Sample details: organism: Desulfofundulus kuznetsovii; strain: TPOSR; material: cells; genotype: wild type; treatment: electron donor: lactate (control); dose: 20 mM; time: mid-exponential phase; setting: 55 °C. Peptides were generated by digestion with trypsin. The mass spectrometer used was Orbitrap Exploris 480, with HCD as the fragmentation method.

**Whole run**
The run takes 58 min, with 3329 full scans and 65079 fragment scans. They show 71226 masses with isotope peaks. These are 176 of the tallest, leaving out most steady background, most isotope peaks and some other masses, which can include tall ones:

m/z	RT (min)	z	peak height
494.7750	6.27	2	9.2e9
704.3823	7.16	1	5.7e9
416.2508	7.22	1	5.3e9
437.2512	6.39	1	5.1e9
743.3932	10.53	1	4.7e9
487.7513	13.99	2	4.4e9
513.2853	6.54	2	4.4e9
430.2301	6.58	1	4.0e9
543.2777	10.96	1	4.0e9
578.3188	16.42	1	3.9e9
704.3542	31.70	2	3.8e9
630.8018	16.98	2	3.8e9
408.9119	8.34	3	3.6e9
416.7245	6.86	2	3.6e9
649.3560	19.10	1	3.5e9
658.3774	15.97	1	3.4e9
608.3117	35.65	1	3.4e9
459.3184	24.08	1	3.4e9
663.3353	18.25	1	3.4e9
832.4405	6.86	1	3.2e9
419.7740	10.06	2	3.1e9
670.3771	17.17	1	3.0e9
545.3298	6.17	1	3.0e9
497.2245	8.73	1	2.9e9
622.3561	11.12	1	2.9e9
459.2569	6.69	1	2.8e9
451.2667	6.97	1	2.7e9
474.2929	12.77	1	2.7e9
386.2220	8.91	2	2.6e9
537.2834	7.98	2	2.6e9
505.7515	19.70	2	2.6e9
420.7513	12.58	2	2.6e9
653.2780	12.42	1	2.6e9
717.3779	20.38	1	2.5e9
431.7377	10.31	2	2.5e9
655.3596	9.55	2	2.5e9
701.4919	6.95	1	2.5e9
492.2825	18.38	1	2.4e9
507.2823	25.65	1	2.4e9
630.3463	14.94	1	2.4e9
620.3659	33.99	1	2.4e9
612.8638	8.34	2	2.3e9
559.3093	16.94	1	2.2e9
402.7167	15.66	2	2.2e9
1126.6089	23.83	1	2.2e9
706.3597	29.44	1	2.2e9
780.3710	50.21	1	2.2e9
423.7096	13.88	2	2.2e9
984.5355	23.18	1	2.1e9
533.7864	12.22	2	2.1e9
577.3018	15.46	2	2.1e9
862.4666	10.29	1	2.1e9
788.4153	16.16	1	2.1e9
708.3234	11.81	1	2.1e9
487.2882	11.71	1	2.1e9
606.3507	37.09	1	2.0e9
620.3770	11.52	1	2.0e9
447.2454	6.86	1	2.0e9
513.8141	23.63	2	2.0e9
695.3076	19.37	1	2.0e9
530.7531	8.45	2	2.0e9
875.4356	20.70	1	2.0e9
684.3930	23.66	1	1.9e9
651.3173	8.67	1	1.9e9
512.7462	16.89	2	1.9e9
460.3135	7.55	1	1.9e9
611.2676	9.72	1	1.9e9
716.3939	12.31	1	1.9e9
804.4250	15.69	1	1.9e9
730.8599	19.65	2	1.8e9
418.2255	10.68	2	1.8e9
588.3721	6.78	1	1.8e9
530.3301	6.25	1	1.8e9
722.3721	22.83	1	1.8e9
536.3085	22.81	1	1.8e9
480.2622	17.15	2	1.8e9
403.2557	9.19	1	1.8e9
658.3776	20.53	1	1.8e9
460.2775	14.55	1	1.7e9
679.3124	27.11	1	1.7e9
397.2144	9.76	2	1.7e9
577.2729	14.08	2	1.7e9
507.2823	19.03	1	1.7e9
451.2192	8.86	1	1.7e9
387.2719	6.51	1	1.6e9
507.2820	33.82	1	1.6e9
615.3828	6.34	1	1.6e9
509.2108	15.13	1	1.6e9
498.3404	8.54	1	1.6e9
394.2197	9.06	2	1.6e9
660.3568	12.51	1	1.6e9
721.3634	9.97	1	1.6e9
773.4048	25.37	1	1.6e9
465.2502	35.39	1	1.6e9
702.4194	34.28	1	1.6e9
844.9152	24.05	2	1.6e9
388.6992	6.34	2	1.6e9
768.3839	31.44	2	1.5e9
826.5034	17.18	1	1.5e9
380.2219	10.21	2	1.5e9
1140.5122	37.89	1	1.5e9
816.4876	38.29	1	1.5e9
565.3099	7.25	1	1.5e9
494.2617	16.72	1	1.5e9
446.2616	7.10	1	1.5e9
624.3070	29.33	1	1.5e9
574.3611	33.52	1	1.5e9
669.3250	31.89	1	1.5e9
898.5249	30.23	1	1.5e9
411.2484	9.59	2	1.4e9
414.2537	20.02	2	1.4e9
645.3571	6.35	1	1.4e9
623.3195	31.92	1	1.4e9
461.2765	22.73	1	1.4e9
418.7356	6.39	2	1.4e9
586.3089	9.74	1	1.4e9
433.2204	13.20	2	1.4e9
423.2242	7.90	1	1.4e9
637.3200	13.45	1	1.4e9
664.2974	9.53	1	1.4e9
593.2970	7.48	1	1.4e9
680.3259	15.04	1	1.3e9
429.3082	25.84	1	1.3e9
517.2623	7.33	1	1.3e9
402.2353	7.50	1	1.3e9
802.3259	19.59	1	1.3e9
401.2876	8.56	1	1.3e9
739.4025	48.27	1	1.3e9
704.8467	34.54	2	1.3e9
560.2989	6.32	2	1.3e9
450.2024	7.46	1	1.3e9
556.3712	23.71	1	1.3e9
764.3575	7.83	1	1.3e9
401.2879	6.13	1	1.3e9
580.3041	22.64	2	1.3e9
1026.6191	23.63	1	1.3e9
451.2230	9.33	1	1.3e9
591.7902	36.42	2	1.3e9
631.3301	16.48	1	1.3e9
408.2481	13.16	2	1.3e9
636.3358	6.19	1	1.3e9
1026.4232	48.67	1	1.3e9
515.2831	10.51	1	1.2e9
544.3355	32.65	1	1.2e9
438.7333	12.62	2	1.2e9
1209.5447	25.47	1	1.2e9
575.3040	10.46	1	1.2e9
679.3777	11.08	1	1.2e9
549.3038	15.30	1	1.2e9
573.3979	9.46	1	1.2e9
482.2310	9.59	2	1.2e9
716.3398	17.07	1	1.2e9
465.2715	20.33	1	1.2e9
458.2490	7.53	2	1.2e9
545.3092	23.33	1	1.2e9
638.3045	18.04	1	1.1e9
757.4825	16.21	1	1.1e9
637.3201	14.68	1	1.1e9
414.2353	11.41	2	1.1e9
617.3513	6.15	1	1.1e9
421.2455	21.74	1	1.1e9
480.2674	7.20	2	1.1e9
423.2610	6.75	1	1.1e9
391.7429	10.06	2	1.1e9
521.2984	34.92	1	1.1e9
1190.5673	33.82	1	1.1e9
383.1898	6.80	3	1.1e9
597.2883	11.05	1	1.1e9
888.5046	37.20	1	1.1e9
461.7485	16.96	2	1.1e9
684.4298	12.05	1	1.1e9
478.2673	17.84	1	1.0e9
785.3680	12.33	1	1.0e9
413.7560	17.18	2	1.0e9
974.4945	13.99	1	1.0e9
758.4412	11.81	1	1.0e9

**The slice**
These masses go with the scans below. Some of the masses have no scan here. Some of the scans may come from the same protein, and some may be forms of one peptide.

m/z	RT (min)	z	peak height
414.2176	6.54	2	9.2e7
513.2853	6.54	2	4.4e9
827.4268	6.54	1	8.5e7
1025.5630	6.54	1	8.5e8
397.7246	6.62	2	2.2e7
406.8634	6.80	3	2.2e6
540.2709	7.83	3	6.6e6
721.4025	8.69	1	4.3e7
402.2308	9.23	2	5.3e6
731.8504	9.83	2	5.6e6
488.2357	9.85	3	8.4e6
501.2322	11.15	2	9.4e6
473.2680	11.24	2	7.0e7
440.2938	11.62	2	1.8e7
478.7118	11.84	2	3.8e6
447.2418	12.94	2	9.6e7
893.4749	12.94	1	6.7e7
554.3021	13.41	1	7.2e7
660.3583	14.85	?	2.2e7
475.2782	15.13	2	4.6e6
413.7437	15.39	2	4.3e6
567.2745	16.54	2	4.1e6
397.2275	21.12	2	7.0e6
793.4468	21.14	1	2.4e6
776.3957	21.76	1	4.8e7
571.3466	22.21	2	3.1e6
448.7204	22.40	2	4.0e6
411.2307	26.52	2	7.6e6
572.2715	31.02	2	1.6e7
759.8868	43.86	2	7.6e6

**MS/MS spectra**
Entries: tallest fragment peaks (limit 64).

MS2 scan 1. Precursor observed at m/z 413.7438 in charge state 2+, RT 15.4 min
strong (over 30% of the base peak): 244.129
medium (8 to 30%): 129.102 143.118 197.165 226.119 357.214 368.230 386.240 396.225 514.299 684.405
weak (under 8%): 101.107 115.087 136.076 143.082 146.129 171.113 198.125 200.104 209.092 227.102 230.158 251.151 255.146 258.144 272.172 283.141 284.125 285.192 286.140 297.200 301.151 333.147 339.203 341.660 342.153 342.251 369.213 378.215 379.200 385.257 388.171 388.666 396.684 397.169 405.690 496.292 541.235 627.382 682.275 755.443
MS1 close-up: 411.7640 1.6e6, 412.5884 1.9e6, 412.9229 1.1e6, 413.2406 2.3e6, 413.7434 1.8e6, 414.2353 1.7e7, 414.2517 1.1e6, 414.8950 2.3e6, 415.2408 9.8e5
Peak labels:
| m/z | ion |
|---|---|
| 272.172 | y_2 +PR |
| 385.257 | y_3 +L |
| 514.299 | y_4 +E |
| 627.382 | y_5 +I |
| 684.405 | y_6 +G |
| 755.443 | y_7 +A |
| 143.082 | b_2 +AA |
| 200.104 | b_3 +G |
| 255.146 | y_2-NH3 |
| 368.230 | y_3-NH3 |
| 496.292 | y_4-H2O |
| 115.087 | a_2 |
Best match: AAGIELPR
Est. probability: 99%

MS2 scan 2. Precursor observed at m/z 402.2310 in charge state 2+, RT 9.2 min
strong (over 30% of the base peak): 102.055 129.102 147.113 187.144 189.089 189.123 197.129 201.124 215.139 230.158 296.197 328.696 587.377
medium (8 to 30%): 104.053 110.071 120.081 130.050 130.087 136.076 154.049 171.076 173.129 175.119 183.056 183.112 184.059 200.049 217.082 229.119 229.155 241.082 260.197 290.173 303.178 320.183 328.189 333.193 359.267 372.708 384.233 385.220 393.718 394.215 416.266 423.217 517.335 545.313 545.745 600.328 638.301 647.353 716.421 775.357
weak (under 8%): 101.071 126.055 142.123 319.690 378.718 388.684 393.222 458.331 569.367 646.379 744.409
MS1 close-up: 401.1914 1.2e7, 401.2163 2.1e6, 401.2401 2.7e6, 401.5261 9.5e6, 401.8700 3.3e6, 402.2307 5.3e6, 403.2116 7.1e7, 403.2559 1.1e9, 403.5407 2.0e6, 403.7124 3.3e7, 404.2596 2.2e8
Peak labels:
| m/z | ion |
|---|---|
| 147.113 | y_1 +K |
| 260.197 | y_2 +L |
| 359.267 | y_3 +V |
| 458.331 | y_4 +V |
| 587.377 | y_5 +E |
| 716.421 | y_6 +E |
| 217.082 | b_2 +SE |
| 129.102 | y_1-H2O |
| 130.087 | y_1-NH3 |
| 569.367 | y_5-H2O |
| 189.089 | a_2 |
| 393.222 | precursor-H2O^2 |
| 393.718 | precursor-NH3^2 |
| 102.055 | immonium E |
Best match: SEEVVLK
Est. probability: 99%

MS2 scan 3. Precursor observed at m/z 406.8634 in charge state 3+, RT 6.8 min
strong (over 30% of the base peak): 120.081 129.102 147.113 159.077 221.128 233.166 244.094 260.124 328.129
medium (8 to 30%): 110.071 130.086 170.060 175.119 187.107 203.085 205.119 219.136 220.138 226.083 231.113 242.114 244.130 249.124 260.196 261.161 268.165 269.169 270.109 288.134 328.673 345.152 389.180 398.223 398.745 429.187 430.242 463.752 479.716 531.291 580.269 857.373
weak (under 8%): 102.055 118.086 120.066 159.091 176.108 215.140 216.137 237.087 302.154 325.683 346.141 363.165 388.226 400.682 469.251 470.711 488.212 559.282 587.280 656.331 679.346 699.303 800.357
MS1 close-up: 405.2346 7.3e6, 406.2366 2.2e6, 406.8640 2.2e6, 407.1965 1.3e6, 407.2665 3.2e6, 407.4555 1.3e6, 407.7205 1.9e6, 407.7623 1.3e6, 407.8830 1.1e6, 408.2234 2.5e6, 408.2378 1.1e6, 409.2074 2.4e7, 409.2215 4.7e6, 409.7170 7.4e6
Peak labels:
| m/z | ion |
|---|---|
| 147.113 | y_1 +K |
| 469.251 | y_4 +HGQ |
| 800.357 | y_7 +SDE |
| 400.682 | y_7^2 |
| 857.373 | y_8 +G |
| 429.187 | y_8^2 |
| 479.716 | y_9^2 +T |
| 261.161 | b_2 +FL |
| 129.102 | y_1-H2O |
| 130.086 | y_1-NH3 |
| 470.711 | y_9-H2O^2 |
| 233.166 | a_2 |
| 102.055 | immonium E |
| 110.071 | immonium H |
| 120.081 | immonium F |
Best match: FLTGSDEHGQK
Est. probability: 80%
Could also be: anything else [20%]

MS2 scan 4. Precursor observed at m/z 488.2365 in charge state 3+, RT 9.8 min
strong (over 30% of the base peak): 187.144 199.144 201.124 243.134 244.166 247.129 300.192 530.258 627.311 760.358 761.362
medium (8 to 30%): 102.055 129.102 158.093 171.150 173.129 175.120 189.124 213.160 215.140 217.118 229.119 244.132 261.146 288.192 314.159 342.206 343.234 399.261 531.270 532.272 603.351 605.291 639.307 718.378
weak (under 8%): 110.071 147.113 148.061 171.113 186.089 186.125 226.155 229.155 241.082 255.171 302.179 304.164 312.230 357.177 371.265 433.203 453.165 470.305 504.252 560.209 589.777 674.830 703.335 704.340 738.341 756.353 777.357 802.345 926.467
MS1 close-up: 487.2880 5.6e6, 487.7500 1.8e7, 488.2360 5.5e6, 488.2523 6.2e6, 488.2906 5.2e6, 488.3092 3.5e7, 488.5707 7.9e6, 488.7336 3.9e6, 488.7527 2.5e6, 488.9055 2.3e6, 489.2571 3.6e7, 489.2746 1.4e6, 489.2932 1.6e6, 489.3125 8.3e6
Peak labels:
| m/z | ion |
|---|---|
| 175.120 | y_1 +R |
| 304.164 | y_2 +E |
| 433.203 | y_3 +E |
| 530.258 | y_4 +P |
| 627.311 | y_5 +P |
| 314.159 | y_5^2 |
| 756.353 | y_6 +E |
| 926.467 | y_8 +GI |
| 532.272 | y_9^2 +H |
| 589.777 | y_10^2 +D |
| 639.307 | y_11^2 +V |
| 674.830 | y_12^2 +A |
| 186.089 | b_2 +NA |
| 738.341 | y_6-H2O |
| 158.093 | a_2 |
| 102.055 | immonium E |
| 110.071 | immonium H |
Best match: NAVDHGIEPPEER
Est. probability: 99%

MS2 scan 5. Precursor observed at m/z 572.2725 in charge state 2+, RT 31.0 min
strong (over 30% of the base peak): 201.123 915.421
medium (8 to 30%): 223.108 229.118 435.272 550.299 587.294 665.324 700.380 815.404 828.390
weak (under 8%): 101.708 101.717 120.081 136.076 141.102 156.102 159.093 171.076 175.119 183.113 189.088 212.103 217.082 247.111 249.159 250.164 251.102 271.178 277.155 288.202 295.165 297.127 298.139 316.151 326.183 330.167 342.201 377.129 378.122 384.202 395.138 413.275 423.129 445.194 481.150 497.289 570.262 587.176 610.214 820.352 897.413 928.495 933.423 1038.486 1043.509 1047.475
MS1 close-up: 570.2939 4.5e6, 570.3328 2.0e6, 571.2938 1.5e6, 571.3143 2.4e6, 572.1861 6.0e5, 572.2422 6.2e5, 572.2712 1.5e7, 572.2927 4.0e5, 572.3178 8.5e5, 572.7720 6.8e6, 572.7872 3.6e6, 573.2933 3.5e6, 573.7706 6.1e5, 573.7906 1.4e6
Peak labels:
| m/z | ion |
|---|---|
| 175.119 | y_1 +R |
| 288.202 | y_2 +I |
| 435.272 | y_3 +F |
| 550.299 | y_4 +D |
| 665.324 | y_5 +D |
| 828.390 | y_6 +Y |
| 915.421 | y_7 +S |
| 229.118 | b_2 +DI |
| 316.151 | b_3 +S |
| 271.178 | y_2-NH3 |
| 897.413 | y_7-H2O |
| 298.139 | b_3-H2O |
| 201.123 | a_2 |
| 223.108 | int(SY-CO) |
| 251.102 | int(SY) |
| 120.081 | immonium F |
| 136.076 | immonium Y |
Best match: DISYDDFIR
Est. probability: 99%

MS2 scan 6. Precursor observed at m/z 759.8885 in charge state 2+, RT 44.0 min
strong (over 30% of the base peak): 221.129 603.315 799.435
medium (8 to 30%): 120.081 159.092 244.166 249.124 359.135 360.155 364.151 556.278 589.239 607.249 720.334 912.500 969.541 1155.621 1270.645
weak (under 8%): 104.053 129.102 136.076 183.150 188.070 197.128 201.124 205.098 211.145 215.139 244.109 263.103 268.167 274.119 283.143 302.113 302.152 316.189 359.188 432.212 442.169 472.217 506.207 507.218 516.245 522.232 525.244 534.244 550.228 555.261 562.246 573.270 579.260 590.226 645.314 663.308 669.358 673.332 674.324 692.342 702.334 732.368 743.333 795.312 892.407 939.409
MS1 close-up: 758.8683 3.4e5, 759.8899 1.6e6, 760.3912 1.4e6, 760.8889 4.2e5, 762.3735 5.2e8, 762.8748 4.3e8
Peak labels:
| m/z | ion |
|---|---|
| 244.166 | y_2 +PK |
| 359.188 | y_3 +D |
| 603.315 | y_5 +PF |
| 799.435 | y_7 +PV |
| 969.541 | y_9 +GI |
| 1155.621 | y_10 +W |
| 1270.645 | y_11 +D |
| 249.124 | b_2 +TF |
| 364.151 | b_3 +D |
| 550.228 | b_4 +W |
| 607.249 | b_5 +G |
| 720.334 | b_6 +I |
| 129.102 | y_1-H2O |
| 589.239 | b_5-H2O |
| 221.129 | a_2 |
| 522.232 | a_4 |
| 579.260 | a_5 |
| 692.342 | a_6 |
| 183.150 | int(IP-CO) |
| 197.128 | int(PV) |
| 211.145 | int(IP) |
| 244.109 | int(WG) |
| 263.103 | int(FD) |
| 268.167 | int(GIP) |
| 274.119 | int(DW-CO) |
| 302.113 | int(DW) |
| 359.135 | int(DWG) |
| 360.155 | int(PFD) |
| 472.217 | int(DWGI) |
| 506.207 | int(FDWG) |
| 556.278 | int(PVPFD) |
| 120.081 | immonium F |
| 159.092 | immonium W |
Best match: TFDWGIPVPFDPK
Est. probability: 99%

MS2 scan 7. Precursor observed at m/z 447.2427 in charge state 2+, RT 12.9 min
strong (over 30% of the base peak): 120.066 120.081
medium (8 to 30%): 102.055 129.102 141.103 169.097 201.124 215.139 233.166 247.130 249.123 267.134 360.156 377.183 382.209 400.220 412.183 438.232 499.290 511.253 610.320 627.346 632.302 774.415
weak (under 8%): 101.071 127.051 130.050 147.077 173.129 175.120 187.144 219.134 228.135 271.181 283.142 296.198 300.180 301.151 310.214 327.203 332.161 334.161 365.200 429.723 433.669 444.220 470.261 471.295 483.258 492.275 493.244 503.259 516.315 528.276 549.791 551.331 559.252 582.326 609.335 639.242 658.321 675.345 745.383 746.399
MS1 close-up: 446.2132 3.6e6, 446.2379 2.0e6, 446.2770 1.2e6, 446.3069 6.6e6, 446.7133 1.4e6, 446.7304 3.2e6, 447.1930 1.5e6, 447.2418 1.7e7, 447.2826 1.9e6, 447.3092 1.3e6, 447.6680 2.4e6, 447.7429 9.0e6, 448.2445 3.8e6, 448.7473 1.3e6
Peak labels:
| m/z | ion |
|---|---|
| 120.066 | y_1 +T |
| 267.134 | y_2 +F |
| 301.151 | b_3 +GDK |
| 400.220 | b_4 +V |
| 499.290 | b_5 +V |
| 627.346 | b_6 +Q |
| 774.415 | b_7 +F |
| 102.055 | y_1-H2O |
| 249.123 | y_2-H2O |
| 377.183 | y_3-H2O |
| 283.142 | b_3-H2O |
| 382.209 | b_4-H2O |
| 609.335 | b_6-H2O |
| 610.320 | b_6-NH3 |
| 471.295 | a_5 |
| 438.232 | precursor-H2O^2 |
| 228.135 | int(VQ) |
| 327.203 | int(VVQ) |
| 101.071 | immonium Q |
| 120.081 | immonium F |
Best match: GDKVVQFT
Est. probability: 99%

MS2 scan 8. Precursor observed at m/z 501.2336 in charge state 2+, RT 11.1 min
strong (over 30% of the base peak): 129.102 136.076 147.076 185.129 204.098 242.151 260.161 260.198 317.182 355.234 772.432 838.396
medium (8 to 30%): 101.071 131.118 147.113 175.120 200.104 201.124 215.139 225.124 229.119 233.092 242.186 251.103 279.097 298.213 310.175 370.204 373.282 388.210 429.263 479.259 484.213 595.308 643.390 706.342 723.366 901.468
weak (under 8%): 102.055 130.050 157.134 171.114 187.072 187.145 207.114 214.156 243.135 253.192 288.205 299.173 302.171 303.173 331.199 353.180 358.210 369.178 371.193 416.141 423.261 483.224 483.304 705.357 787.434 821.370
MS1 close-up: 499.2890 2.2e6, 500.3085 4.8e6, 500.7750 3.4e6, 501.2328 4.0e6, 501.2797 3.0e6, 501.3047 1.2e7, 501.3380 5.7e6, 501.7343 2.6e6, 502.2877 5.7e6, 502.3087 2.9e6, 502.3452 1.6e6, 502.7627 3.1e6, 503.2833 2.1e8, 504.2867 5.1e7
Peak labels:
| m/z | ion |
|---|---|
| 147.113 | y_1 +K |
| 310.175 | y_2 +Y |
| 423.261 | y_3 +I |
| 595.308 | y_5 +GD |
| 723.366 | y_6 +Q |
| 838.396 | y_7 +D |
| 279.097 | b_2 +YD |
| 129.102 | y_1-H2O |
| 705.357 | y_6-H2O |
| 706.342 | y_6-NH3 |
| 353.180 | y_6-H2O^2 |
| 821.370 | y_7-NH3 |
| 251.103 | a_2 |
| 416.141 | int(DQGD) |
| 101.071 | immonium Q |
| 136.076 | immonium Y |
Best match: YDQGDIYK
Est. probability: 99%

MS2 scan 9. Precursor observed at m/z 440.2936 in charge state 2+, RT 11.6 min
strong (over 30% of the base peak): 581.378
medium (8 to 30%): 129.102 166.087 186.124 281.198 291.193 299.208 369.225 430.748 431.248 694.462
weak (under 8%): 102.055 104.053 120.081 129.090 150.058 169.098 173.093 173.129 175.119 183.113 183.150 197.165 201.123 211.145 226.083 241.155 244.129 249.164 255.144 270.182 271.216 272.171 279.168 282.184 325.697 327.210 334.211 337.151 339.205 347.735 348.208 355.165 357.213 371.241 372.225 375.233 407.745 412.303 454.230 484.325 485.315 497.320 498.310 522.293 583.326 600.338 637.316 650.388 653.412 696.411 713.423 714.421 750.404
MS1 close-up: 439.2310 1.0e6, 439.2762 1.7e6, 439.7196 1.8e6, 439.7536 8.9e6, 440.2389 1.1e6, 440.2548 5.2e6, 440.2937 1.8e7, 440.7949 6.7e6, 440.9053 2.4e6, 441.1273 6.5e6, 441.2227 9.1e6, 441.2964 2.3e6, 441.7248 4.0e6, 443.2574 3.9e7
Peak labels:
| m/z | ion |
|---|---|
| 175.119 | y_1 +R |
| 272.171 | y_2 +P |
| 371.241 | y_3 +V |
| 484.325 | y_4 +L |
| 581.378 | y_5 +P |
| 291.193 | y_5^2 |
| 694.462 | y_6 +L |
| 347.735 | y_6^2 |
| 186.124 | b_2 +GK |
| 299.208 | b_3 +L |
| 255.144 | y_2-NH3 |
| 169.098 | b_2-NH3 |
| 281.198 | b_3-H2O |
| 282.184 | b_3-NH3 |
| 271.216 | a_3 |
| 183.150 | int(LP-CO) |
| 211.145 | int(LP) |
Best match: GKLPLVPR
Est. probability: 90%

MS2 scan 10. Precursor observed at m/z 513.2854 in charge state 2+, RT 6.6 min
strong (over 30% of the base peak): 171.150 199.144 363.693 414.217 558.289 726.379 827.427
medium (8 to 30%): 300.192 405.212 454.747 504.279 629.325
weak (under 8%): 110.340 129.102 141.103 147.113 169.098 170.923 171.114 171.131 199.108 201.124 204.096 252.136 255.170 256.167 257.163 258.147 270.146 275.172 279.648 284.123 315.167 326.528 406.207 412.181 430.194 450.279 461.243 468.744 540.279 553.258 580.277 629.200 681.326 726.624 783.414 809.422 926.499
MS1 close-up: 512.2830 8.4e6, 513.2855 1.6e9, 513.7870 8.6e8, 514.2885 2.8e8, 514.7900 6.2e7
Peak labels:
| m/z | ion |
|---|---|
| 147.113 | y_1 +K |
| 275.172 | y_2 +Q |
| 558.289 | y_5 +PGE |
| 279.648 | y_5^2 |
| 629.325 | y_6 +A |
| 315.167 | y_6^2 |
| 726.379 | y_7 +P |
| 363.693 | y_7^2 |
| 827.427 | y_8 +T |
| 414.217 | y_8^2 |
| 926.499 | y_9 +V |
| 199.144 | b_2 +VV |
| 300.192 | b_3 +T |
| 129.102 | y_1-H2O |
| 257.163 | y_2-H2O |
| 258.147 | y_2-NH3 |
| 540.279 | y_5-H2O |
| 809.422 | y_8-H2O |
| 405.212 | y_8-H2O^2 |
| 454.747 | y_9-H2O^2 |
| 171.150 | a_2 |
| 504.279 | precursor-H2O^2 |
| 141.103 | int(PA-CO) |
| 169.098 | int(PA) |
| 171.114 | int(TP-CO) |
| 199.108 | int(TP) |
| 201.124 | int(VT) |
| 252.136 | int(TPA-H2O) |
| 270.146 | int(TPA) |
| 284.123 | int(PGE) |
| 412.181 | int(PGEQ) |
| 580.277 | int(PAPGEQ) |
Best match: VVTPAPGEQK
Est. probability: 99%

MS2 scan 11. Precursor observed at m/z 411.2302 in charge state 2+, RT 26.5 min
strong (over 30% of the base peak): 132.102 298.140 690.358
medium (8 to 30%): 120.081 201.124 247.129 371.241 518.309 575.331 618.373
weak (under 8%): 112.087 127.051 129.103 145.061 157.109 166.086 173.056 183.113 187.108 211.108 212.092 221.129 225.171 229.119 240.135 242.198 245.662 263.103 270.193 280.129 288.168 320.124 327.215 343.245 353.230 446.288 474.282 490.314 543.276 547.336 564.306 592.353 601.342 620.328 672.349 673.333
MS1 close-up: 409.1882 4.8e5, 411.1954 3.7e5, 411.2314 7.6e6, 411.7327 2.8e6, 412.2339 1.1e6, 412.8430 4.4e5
Peak labels:
| m/z | ion |
|---|---|
| 132.102 | y_1 +L |
| 247.129 | y_2 +D |
| 270.193 | b_2 +RI |
| 371.241 | b_3 +T |
| 518.309 | b_4 +F |
| 575.331 | b_5 +G |
| 288.168 | b_5^2 |
| 690.358 | b_6 +D |
| 229.119 | y_2-H2O |
| 353.230 | b_3-H2O |
| 672.349 | b_6-H2O |
| 673.333 | b_6-NH3 |
| 242.198 | a_2 |
| 343.245 | a_3 |
| 490.314 | a_4 |
| 547.336 | a_5 |
| 145.061 | int(GD-CO) |
| 173.056 | int(GD) |
| 320.124 | int(FGD) |
| 112.087 | immonium R-NH3 |
| 120.081 | immonium F |
Best match: RITFGDL
Est. probability: 98%

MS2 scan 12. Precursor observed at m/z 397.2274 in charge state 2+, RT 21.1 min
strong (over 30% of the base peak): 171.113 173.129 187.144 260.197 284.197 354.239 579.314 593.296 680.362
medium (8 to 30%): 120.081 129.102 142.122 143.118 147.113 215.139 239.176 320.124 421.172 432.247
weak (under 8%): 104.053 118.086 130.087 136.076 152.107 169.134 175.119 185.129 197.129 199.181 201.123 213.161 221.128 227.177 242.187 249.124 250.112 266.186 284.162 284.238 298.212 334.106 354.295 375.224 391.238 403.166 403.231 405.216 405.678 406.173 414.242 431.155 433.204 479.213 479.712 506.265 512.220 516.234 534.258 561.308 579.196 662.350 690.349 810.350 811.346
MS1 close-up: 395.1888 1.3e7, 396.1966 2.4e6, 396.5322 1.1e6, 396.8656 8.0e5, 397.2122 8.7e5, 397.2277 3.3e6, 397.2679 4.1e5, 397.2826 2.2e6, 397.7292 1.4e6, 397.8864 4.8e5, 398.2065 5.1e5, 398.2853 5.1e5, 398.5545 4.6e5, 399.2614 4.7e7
Peak labels:
| m/z | ion |
|---|---|
| 147.113 | y_1 +K |
| 260.197 | y_2 +L |
| 375.224 | y_3 +D |
| 432.247 | y_4 +G |
| 579.314 | y_5 +F |
| 680.362 | y_6 +T |
| 215.139 | b_2 +IT |
| 534.258 | b_5 +FGD |
| 129.102 | y_1-H2O |
| 130.087 | y_1-NH3 |
| 242.187 | y_2-H2O |
| 561.308 | y_5-H2O |
| 662.350 | y_6-H2O |
| 197.129 | b_2-H2O |
| 187.144 | a_2 |
| 506.265 | a_5 |
| 221.128 | int(TF-CO) |
| 249.124 | int(TF) |
| 320.124 | int(FGD) |
| 421.172 | int(TFGD) |
| 120.081 | immonium F |
Best match: ITFGDLK
Est. probability: 95%

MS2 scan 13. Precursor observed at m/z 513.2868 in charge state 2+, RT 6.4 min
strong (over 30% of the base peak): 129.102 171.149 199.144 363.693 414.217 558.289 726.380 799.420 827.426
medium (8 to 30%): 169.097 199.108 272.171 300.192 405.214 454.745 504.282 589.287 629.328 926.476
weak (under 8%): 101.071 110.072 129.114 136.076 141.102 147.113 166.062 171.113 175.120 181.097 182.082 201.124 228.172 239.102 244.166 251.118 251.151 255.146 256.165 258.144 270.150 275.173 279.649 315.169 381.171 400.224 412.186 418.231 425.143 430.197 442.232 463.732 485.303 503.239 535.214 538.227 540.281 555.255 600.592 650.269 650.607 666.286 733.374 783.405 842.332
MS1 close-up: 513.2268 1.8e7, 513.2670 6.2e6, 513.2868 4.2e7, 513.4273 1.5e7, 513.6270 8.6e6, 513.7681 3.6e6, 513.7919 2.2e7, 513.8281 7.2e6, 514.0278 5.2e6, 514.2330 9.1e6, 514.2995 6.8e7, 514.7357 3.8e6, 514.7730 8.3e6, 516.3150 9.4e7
The same precursor as scan 10 and at about the same time. The peaks in common include that scan's y_5, y_5^2, y_6, y_6^2, y_7, y_7^2, y_8 and y_8^2.
Peak labels:
| m/z | ion |
|---|---|
| 147.113 | y_1 +K |
| 275.173 | y_2 +Q |
| 558.289 | y_5 +PGE |
| 279.649 | y_5^2 |
| 629.328 | y_6 +A |
| 315.169 | y_6^2 |
| 726.380 | y_7 +P |
| 363.693 | y_7^2 |
| 827.426 | y_8 +T |
| 414.217 | y_8^2 |
| 199.144 | b_2 +VV |
| 300.192 | b_3 +T |
| 129.102 | y_1-H2O |
| 258.144 | y_2-NH3 |
| 540.281 | y_5-H2O |
| 405.214 | y_8-H2O^2 |
| 454.745 | y_9-H2O^2 |
| 171.149 | a_2 |
| 504.282 | precursor-H2O^2 |
| 141.102 | int(PA-CO) |
| 169.097 | int(PA) |
| 171.113 | int(TP-CO) |
| 181.097 | int(TP-H2O) |
| 199.108 | int(TP) |
| 201.124 | int(VT) |
| 412.186 | int(PGEQ) |
| 101.071 | immonium Q |
Best match: VVTPAPGEQK
Est. probability: 99%

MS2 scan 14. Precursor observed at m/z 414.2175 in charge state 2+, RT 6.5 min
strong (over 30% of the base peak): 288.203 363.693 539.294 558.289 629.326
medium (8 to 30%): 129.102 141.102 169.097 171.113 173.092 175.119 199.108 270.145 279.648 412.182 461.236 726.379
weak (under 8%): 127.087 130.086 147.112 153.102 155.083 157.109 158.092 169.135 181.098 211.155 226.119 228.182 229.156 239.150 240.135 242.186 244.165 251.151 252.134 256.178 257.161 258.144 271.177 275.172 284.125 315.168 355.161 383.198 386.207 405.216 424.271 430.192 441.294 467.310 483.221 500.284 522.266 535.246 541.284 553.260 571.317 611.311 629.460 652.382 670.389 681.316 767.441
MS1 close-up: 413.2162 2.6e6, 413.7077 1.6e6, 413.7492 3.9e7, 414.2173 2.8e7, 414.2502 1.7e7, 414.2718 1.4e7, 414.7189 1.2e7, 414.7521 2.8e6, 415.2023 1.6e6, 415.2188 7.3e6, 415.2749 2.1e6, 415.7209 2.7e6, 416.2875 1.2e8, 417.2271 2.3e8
Relative to scan 10, this peptide measures about 198.14 Da lighter. The two peak together, so the shorter may have broken off the longer in the ion source. The peaks in common include scan 10's y_1, y_2, y_5, y_5^2, y_6, y_6^2, y_7 and y_7^2.
Peak labels:
| m/z | ion |
|---|---|
| 147.112 | y_1 +K |
| 275.172 | y_2 +Q |
| 461.236 | y_4 +GE |
| 558.289 | y_5 +P |
| 279.648 | y_5^2 |
| 629.326 | y_6 +A |
| 315.168 | y_6^2 |
| 726.379 | y_7 +P |
| 363.693 | y_7^2 |
| 199.108 | b_2 +TP |
| 270.145 | b_3 +A |
| 553.260 | b_6 +PGE |
| 681.316 | b_7 +Q |
| 129.102 | y_1-H2O |
| 130.086 | y_1-NH3 |
| 257.161 | y_2-H2O |
| 258.144 | y_2-NH3 |
| 386.207 | y_3-H2O |
| 611.311 | y_6-H2O |
| 181.098 | b_2-H2O |
| 252.134 | b_3-H2O |
| 171.113 | a_2 |
| 405.216 | precursor-H2O^2 |
| 127.087 | int(PG-CO) |
| 141.102 | int(PA-CO) |
| 155.083 | int(PG) |
| 169.097 | int(PA) |
| 226.119 | int(APG) |
| 284.125 | int(PGE) |
| 355.161 | int(APGE) |
| 412.182 | int(PGEQ) |
Best match: TPAPGEQK
Est. probability: 99%

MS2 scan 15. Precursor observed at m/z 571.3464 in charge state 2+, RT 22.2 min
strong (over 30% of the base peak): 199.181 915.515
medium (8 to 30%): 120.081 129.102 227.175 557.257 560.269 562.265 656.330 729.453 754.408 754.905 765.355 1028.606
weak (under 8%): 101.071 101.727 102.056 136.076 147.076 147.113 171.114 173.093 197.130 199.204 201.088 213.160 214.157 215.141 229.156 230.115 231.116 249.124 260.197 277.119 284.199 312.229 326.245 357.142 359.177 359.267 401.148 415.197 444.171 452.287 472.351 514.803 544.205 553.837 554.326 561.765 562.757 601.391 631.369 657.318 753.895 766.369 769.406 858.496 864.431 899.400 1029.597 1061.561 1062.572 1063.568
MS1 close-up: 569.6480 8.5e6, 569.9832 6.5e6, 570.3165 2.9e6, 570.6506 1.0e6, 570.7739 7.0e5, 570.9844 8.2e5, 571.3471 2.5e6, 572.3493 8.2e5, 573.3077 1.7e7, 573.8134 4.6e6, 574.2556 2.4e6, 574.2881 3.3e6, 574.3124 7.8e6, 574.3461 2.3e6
Peak labels:
| m/z | ion |
|---|---|
| 147.113 | y_1 +K |
| 260.197 | y_2 +I |
| 359.267 | y_3 +V |
| 472.351 | y_4 +I |
| 601.391 | y_5 +E |
| 729.453 | y_6 +Q |
| 858.496 | y_7 +E |
| 915.515 | y_8 +G |
| 1028.606 | y_9 +I |
| 514.803 | y_9^2 |
| 227.175 | b_2 +LI |
| 284.199 | b_3 +G |
| 129.102 | y_1-H2O |
| 199.181 | a_2 |
| 171.114 | int(IG) |
| 213.160 | int(IV) |
| 326.245 | int(IVI) |
| 444.171 | int(GEQE) |
| 101.071 | immonium Q |
| 102.056 | immonium E |
Best match: LIGEQEIVIK
Est. probability: 99%

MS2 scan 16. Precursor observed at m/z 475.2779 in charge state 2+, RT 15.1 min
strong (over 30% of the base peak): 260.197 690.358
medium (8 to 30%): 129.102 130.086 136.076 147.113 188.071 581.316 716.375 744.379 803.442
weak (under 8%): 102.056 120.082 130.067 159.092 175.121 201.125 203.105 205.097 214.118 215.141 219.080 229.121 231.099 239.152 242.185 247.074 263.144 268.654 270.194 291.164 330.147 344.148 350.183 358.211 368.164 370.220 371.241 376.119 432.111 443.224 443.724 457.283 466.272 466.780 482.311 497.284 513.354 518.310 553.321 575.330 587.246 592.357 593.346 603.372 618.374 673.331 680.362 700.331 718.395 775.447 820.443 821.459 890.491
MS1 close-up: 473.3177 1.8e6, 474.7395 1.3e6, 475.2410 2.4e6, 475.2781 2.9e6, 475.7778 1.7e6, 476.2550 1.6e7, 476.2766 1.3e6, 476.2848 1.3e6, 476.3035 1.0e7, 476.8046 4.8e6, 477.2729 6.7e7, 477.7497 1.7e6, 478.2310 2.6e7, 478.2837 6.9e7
Against scan 11, this peptide measures about 128.10 Da heavier. Shared peaks include that scan's b_2, b_3, b_4, b_5 and b_6. Moved by the same mass: that scan's y_1 to 260.197 (y_2 here).
Peak labels:
| m/z | ion |
|---|---|
| 147.113 | y_1 +K |
| 260.197 | y_2 +L |
| 680.362 | y_6 |
| 270.194 | b_2 +RI |
| 371.241 | b_3 +T |
| 518.310 | b_4 +F |
| 575.330 | b_5 +G |
| 690.358 | b_6 +D |
| 803.442 | b_7 +L |
| 129.102 | y_1-H2O |
| 130.086 | y_1-NH3 |
| 242.185 | y_2-H2O |
| 673.331 | b_6-NH3 |
| 775.447 | a_7 |
| 466.272 | precursor-H2O^2 |
| 201.125 | int(DL-CO) |
| 205.097 | int(FG) |
| 215.141 | int(IT) |
| 229.121 | int(DL) |
| 120.082 | immonium F |
Best match: RITFGDLK
Est. probability: 99%

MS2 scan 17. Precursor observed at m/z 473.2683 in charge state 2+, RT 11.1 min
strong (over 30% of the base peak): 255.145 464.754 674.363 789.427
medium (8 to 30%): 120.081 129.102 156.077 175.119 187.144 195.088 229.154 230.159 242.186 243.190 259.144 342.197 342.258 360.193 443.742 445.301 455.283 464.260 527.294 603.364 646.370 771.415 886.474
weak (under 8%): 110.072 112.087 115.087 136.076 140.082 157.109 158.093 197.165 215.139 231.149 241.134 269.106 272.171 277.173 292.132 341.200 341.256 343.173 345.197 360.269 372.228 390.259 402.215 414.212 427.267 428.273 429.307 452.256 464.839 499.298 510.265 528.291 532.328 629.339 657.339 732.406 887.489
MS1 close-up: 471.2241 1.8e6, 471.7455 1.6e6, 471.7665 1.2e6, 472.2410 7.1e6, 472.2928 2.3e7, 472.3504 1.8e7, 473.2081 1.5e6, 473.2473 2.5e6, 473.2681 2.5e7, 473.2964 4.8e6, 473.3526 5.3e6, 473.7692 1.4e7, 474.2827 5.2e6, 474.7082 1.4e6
Peak labels:
| m/z | ion |
|---|---|
| 175.119 | y_1 +R |
| 272.171 | y_2 +P |
| 532.328 | y_4 +LF |
| 603.364 | y_5 +A |
| 732.406 | y_6 +E |
| 789.427 | y_7 +G |
| 343.173 | b_3 +RGE |
| 414.212 | b_4 +A |
| 527.294 | b_5 +L |
| 674.363 | b_6 +F |
| 771.415 | b_7 +P |
| 157.109 | y_1-H2O |
| 158.093 | y_1-NH3 |
| 255.145 | y_2-NH3 |
| 402.215 | y_3-NH3 |
| 510.265 | b_5-NH3 |
| 657.339 | b_6-NH3 |
| 499.298 | a_5 |
| 646.370 | a_6 |
| 464.260 | precursor-H2O^2 |
| 464.754 | precursor-NH3^2 |
| 112.087 | immonium R-NH3 |
| 120.081 | immonium F |
Best match: RGEALFPR
Est. probability: 99%

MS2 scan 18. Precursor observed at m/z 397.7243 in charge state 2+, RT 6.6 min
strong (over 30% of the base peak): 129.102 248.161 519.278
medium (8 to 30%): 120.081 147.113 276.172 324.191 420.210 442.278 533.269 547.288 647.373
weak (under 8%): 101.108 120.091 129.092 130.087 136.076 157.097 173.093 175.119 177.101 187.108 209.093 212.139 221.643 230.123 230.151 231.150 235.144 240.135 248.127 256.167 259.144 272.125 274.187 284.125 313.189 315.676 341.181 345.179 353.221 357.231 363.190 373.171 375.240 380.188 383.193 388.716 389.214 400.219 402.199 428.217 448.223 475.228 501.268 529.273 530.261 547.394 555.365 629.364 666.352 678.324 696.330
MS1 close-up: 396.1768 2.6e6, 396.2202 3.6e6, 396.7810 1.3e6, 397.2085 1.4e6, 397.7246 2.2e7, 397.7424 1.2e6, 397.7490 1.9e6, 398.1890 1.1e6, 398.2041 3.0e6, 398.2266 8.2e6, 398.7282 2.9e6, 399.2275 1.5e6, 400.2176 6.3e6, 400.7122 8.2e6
Peak labels:
| m/z | ion |
|---|---|
| 147.113 | y_1 +K |
| 248.161 | y_2 +T |
| 363.190 | y_3 +D |
| 420.210 | y_4 +G |
| 519.278 | y_5 +V |
| 647.373 | y_6 +K |
| 324.191 | y_6^2 |
| 276.172 | b_2 +FK |
| 375.240 | b_3 +V |
| 547.288 | b_5 +GD |
| 129.102 | y_1-H2O |
| 130.087 | y_1-NH3 |
| 230.151 | y_2-H2O |
| 345.179 | y_3-H2O |
| 402.199 | y_4-H2O |
| 501.268 | y_5-H2O |
| 629.364 | y_6-H2O |
| 315.676 | y_6-NH3^2 |
| 259.144 | b_2-NH3 |
| 357.231 | b_3-H2O |
| 529.273 | b_5-H2O |
| 530.261 | b_5-NH3 |
| 388.716 | precursor-H2O^2 |
| 389.214 | precursor-NH3^2 |
| 157.097 | int(VG) |
| 272.125 | int(VGD) |
| 373.171 | int(VGDT) |
| 400.219 | int(KVGD) |
| 101.108 | immonium K |
| 120.081 | immonium F |
Best match: FKVGDTK
Est. probability: 99%

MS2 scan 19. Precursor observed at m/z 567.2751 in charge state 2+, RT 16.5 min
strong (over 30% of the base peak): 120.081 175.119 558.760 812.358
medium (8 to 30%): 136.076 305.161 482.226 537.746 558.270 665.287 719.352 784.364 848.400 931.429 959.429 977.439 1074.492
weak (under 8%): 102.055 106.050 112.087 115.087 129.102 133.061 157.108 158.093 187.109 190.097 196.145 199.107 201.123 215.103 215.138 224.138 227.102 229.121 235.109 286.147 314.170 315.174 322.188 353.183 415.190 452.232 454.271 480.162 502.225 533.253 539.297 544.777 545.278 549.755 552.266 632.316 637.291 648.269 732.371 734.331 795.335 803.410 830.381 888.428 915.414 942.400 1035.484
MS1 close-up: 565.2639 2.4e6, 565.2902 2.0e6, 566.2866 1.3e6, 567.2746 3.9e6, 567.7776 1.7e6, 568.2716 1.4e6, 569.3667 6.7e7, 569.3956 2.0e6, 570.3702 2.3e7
Peak labels:
| m/z | ion |
|---|---|
| 175.119 | y_1 +R |
| 322.188 | y_2 +F |
| 632.316 | y_4 +YF |
| 719.352 | y_5 +S |
| 848.400 | y_6 +E |
| 977.439 | y_7 +E |
| 286.147 | b_2 +RE |
| 415.190 | b_3 +E |
| 502.225 | b_4 +S |
| 665.287 | b_5 +Y |
| 812.358 | b_6 +F |
| 959.429 | b_7 +F |
| 157.108 | y_1-H2O |
| 158.093 | y_1-NH3 |
| 305.161 | y_2-NH3 |
| 452.232 | y_3-NH3 |
| 830.381 | y_6-H2O |
| 648.269 | b_5-NH3 |
| 795.335 | b_6-NH3 |
| 942.400 | b_7-NH3 |
| 637.291 | a_5 |
| 784.364 | a_6 |
| 931.429 | a_7 |
| 558.270 | precursor-H2O^2 |
| 558.760 | precursor-NH3^2 |
| 102.055 | immonium E |
| 112.087 | immonium R-NH3 |
| 120.081 | immonium F |
| 136.076 | immonium Y |
Best match: REESYFFR
Est. probability: 99%

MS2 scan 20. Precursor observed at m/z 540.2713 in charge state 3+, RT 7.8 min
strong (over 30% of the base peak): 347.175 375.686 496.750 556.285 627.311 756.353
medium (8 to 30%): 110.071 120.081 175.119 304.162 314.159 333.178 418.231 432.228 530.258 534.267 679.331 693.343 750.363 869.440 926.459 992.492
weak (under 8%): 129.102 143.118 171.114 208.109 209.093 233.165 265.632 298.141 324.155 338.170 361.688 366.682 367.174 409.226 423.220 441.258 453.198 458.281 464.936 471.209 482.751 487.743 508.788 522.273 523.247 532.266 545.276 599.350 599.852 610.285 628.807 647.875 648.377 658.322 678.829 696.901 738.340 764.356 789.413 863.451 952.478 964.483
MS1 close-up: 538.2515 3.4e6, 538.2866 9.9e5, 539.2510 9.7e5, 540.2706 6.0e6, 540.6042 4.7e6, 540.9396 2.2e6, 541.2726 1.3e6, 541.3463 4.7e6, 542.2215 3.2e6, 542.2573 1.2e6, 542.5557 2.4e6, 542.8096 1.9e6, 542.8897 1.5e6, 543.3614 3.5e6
Against scan 4, this peptide measures about 156.10 Da heavier. Shared peaks include scan 4's y_1, y_2, y_4, y_5, y_5^2, y_6, y_8 and y_9^2.
Peak labels:
| m/z | ion |
|---|---|
| 175.119 | y_1 +R |
| 304.162 | y_2 +E |
| 530.258 | y_4 +PE |
| 265.632 | y_4^2 |
| 627.311 | y_5 +P |
| 314.159 | y_5^2 |
| 756.353 | y_6 +E |
| 869.440 | y_7 +I |
| 926.459 | y_8 +G |
| 532.266 | y_9^2 +H |
| 441.258 | b_4 |
| 556.285 | b_5 +D |
| 693.343 | b_6 +H |
| 347.175 | b_6^2 |
| 750.363 | b_7 +G |
| 375.686 | b_7^2 |
| 863.451 | b_8 +I |
| 432.228 | b_8^2 |
| 992.492 | b_9 +E |
| 496.750 | b_9^2 |
| 545.276 | b_10^2 +P |
| 658.322 | b_12^2 +PE |
| 610.285 | y_5-NH3 |
| 738.340 | y_6-H2O |
| 338.170 | b_6-H2O^2 |
| 366.682 | b_7-H2O^2 |
| 367.174 | b_7-NH3^2 |
| 423.220 | b_8-H2O^2 |
| 487.743 | b_9-H2O^2 |
| 534.267 | precursor-H2O^3 |
| 143.118 | int(AV-CO) |
| 171.114 | int(AV) |
| 324.155 | int(EPP) |
| 453.198 | int(EPPE) |
| 110.071 | immonium H |
Best match: RNAVDHGIEPPEER
Est. probability: 99%

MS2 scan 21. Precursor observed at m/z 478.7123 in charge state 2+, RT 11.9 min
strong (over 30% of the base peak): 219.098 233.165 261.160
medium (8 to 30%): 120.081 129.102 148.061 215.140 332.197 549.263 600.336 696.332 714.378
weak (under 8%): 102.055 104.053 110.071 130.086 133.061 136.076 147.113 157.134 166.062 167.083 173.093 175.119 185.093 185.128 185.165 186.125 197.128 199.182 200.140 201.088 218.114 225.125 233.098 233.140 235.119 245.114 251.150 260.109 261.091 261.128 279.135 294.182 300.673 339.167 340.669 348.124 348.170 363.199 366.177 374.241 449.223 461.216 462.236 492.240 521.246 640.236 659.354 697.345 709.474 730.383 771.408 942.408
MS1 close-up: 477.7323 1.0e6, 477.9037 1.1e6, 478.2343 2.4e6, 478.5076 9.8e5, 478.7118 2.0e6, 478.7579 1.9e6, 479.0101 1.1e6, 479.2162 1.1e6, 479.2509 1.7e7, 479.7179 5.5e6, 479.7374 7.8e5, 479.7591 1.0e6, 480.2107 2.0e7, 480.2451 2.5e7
Peak labels:
| m/z | ion |
|---|---|
| 175.119 | y_1 +R |
| 363.199 | y_3 +ST |
| 492.240 | y_4 +E |
| 549.263 | y_5 +G |
| 696.332 | y_6 +F |
| 261.091 | b_2 +EM |
| 102.055 | a_1 |
| 233.098 | a_2 |
| 104.053 | immonium M |
| 120.081 | immonium F |
Best match: EMFGESTR
Est. probability: 70%
Could also be: anything else [30%]

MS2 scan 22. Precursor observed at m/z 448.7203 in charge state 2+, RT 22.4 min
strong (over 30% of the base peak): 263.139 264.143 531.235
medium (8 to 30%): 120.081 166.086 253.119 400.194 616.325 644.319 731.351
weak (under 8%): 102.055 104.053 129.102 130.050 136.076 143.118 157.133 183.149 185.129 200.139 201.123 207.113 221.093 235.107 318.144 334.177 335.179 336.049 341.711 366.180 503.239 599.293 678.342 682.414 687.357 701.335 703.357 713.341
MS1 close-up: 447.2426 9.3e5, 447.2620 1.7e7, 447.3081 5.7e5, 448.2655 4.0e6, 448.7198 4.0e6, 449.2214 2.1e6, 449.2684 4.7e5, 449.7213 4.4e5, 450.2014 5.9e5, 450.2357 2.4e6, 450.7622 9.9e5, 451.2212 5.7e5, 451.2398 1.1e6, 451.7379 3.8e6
Peak labels:
| m/z | ion |
|---|---|
| 166.086 | y_1 +F |
| 253.119 | y_2 +S |
| 400.194 | b_3 +RNE |
| 531.235 | b_4 +M |
| 644.319 | b_5 +I |
| 731.351 | b_6 +S |
| 366.180 | b_6^2 |
| 235.107 | y_2-H2O |
| 713.341 | b_6-H2O |
| 503.239 | a_4 |
| 616.325 | a_5 |
| 703.357 | a_6 |
| 201.123 | int(IS) |
| 102.055 | immonium E |
| 104.053 | immonium M |
| 120.081 | immonium F |
Best match: RNEMISF
Est. probability: 95%

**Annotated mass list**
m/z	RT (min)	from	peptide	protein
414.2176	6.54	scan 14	TPAPGEQK	Copper amine oxidase N-terminal domain-containing protein (A0A1M4WRH9)
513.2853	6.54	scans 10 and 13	VVTPAPGEQK	Copper amine oxidase N-terminal domain-containing protein (A0A1M4WRH9)
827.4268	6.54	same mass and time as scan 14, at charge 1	TPAPGEQK	Copper amine oxidase N-terminal domain-containing protein (A0A1M4WRH9)
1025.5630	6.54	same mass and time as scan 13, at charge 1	VVTPAPGEQK	Copper amine oxidase N-terminal domain-containing protein (A0A1M4WRH9)
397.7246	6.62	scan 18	FKVGDTK	Copper amine oxidase N-terminal domain-containing protein (A0A1M4WRH9)
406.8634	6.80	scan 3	FLTGSDEHGQK (uncertain)	metG, if the peptide is right
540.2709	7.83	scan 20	RNAVDHGIEPPEER	Chemotaxis protein CheA (A0A1M6K131)
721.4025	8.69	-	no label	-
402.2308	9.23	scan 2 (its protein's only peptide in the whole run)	SEEVVLK	Serine/threonine protein kinase (A0A1M6E0S9) (rests on one peptide)
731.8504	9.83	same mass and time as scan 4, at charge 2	NAVDHGIEPPEER	Chemotaxis protein CheA (A0A1M6K131)
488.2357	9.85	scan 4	NAVDHGIEPPEER	Chemotaxis protein CheA (A0A1M6K131)
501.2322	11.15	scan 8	YDQGDIYK	metG
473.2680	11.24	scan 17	RGEALFPR	metG
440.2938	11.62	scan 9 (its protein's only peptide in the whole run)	GKLPLVPR	Heterodisulfide reductase subunit C (A0A1M6DTW5) (rests on one peptide)
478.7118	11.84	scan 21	EMFGESTR (uncertain)	a variant or close relative of pheS, if the peptide is right
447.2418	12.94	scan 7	GDKVVQFT	Copper amine oxidase N-terminal domain-containing protein (A0A1M4WRH9)
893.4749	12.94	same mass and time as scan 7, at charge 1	GDKVVQFT	Copper amine oxidase N-terminal domain-containing protein (A0A1M4WRH9)
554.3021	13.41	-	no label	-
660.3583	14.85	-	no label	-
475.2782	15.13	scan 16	RITFGDLK	pheS
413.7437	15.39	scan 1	AAGIELPR	a variant or close relative of metG
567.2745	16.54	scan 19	REESYFFR	metG
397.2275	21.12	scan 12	ITFGDLK	pheS
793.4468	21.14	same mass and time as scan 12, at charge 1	ITFGDLK	pheS
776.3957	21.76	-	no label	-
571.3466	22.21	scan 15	LIGEQEIVIK	Chemotaxis protein CheA (A0A1M6K131)
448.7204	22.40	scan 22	RNEMISF	metG
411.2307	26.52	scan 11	RITFGDL	pheS
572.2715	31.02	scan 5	DISYDDFIR	metG
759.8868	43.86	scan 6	TFDWGIPVPFDPK	metG

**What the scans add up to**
- Scans 1, 5, 6, 8, 17, 19 and 22: 7 peptides of Methionine--tRNA ligase (metG, A0A1M6HVC8, Desulfofundulus thermosubterraneus) or of its close relatives. Scan 3 may belong here too.
- Scans 4, 15 and 20: 3 peptides of Chemotaxis protein CheA (SAMN02745219_02756, A0A1M6K131, Desulfofundulus thermosubterraneus). These scans cover residues 448-461 and 668-677 of its 726 residues.
- Scans 7, 10, 13, 14 and 18: 4 peptides of Copper amine oxidase N-terminal domain-containing protein (SAMN02745218_00905, A0A1M4WRH9, Desulfofundulus australicus). These scans cover residues 639-648, 653-659 and 710-717 of its 771 residues.
- Scans 11, 12 and 16: 3 peptides of Phenylalanine--tRNA ligase alpha subunit (pheS, A0A6N7ITF7, Desulfofundulus thermobenzoicus). These scans cover residues 220-227 of its 340 residues. Scan 21 may belong here too.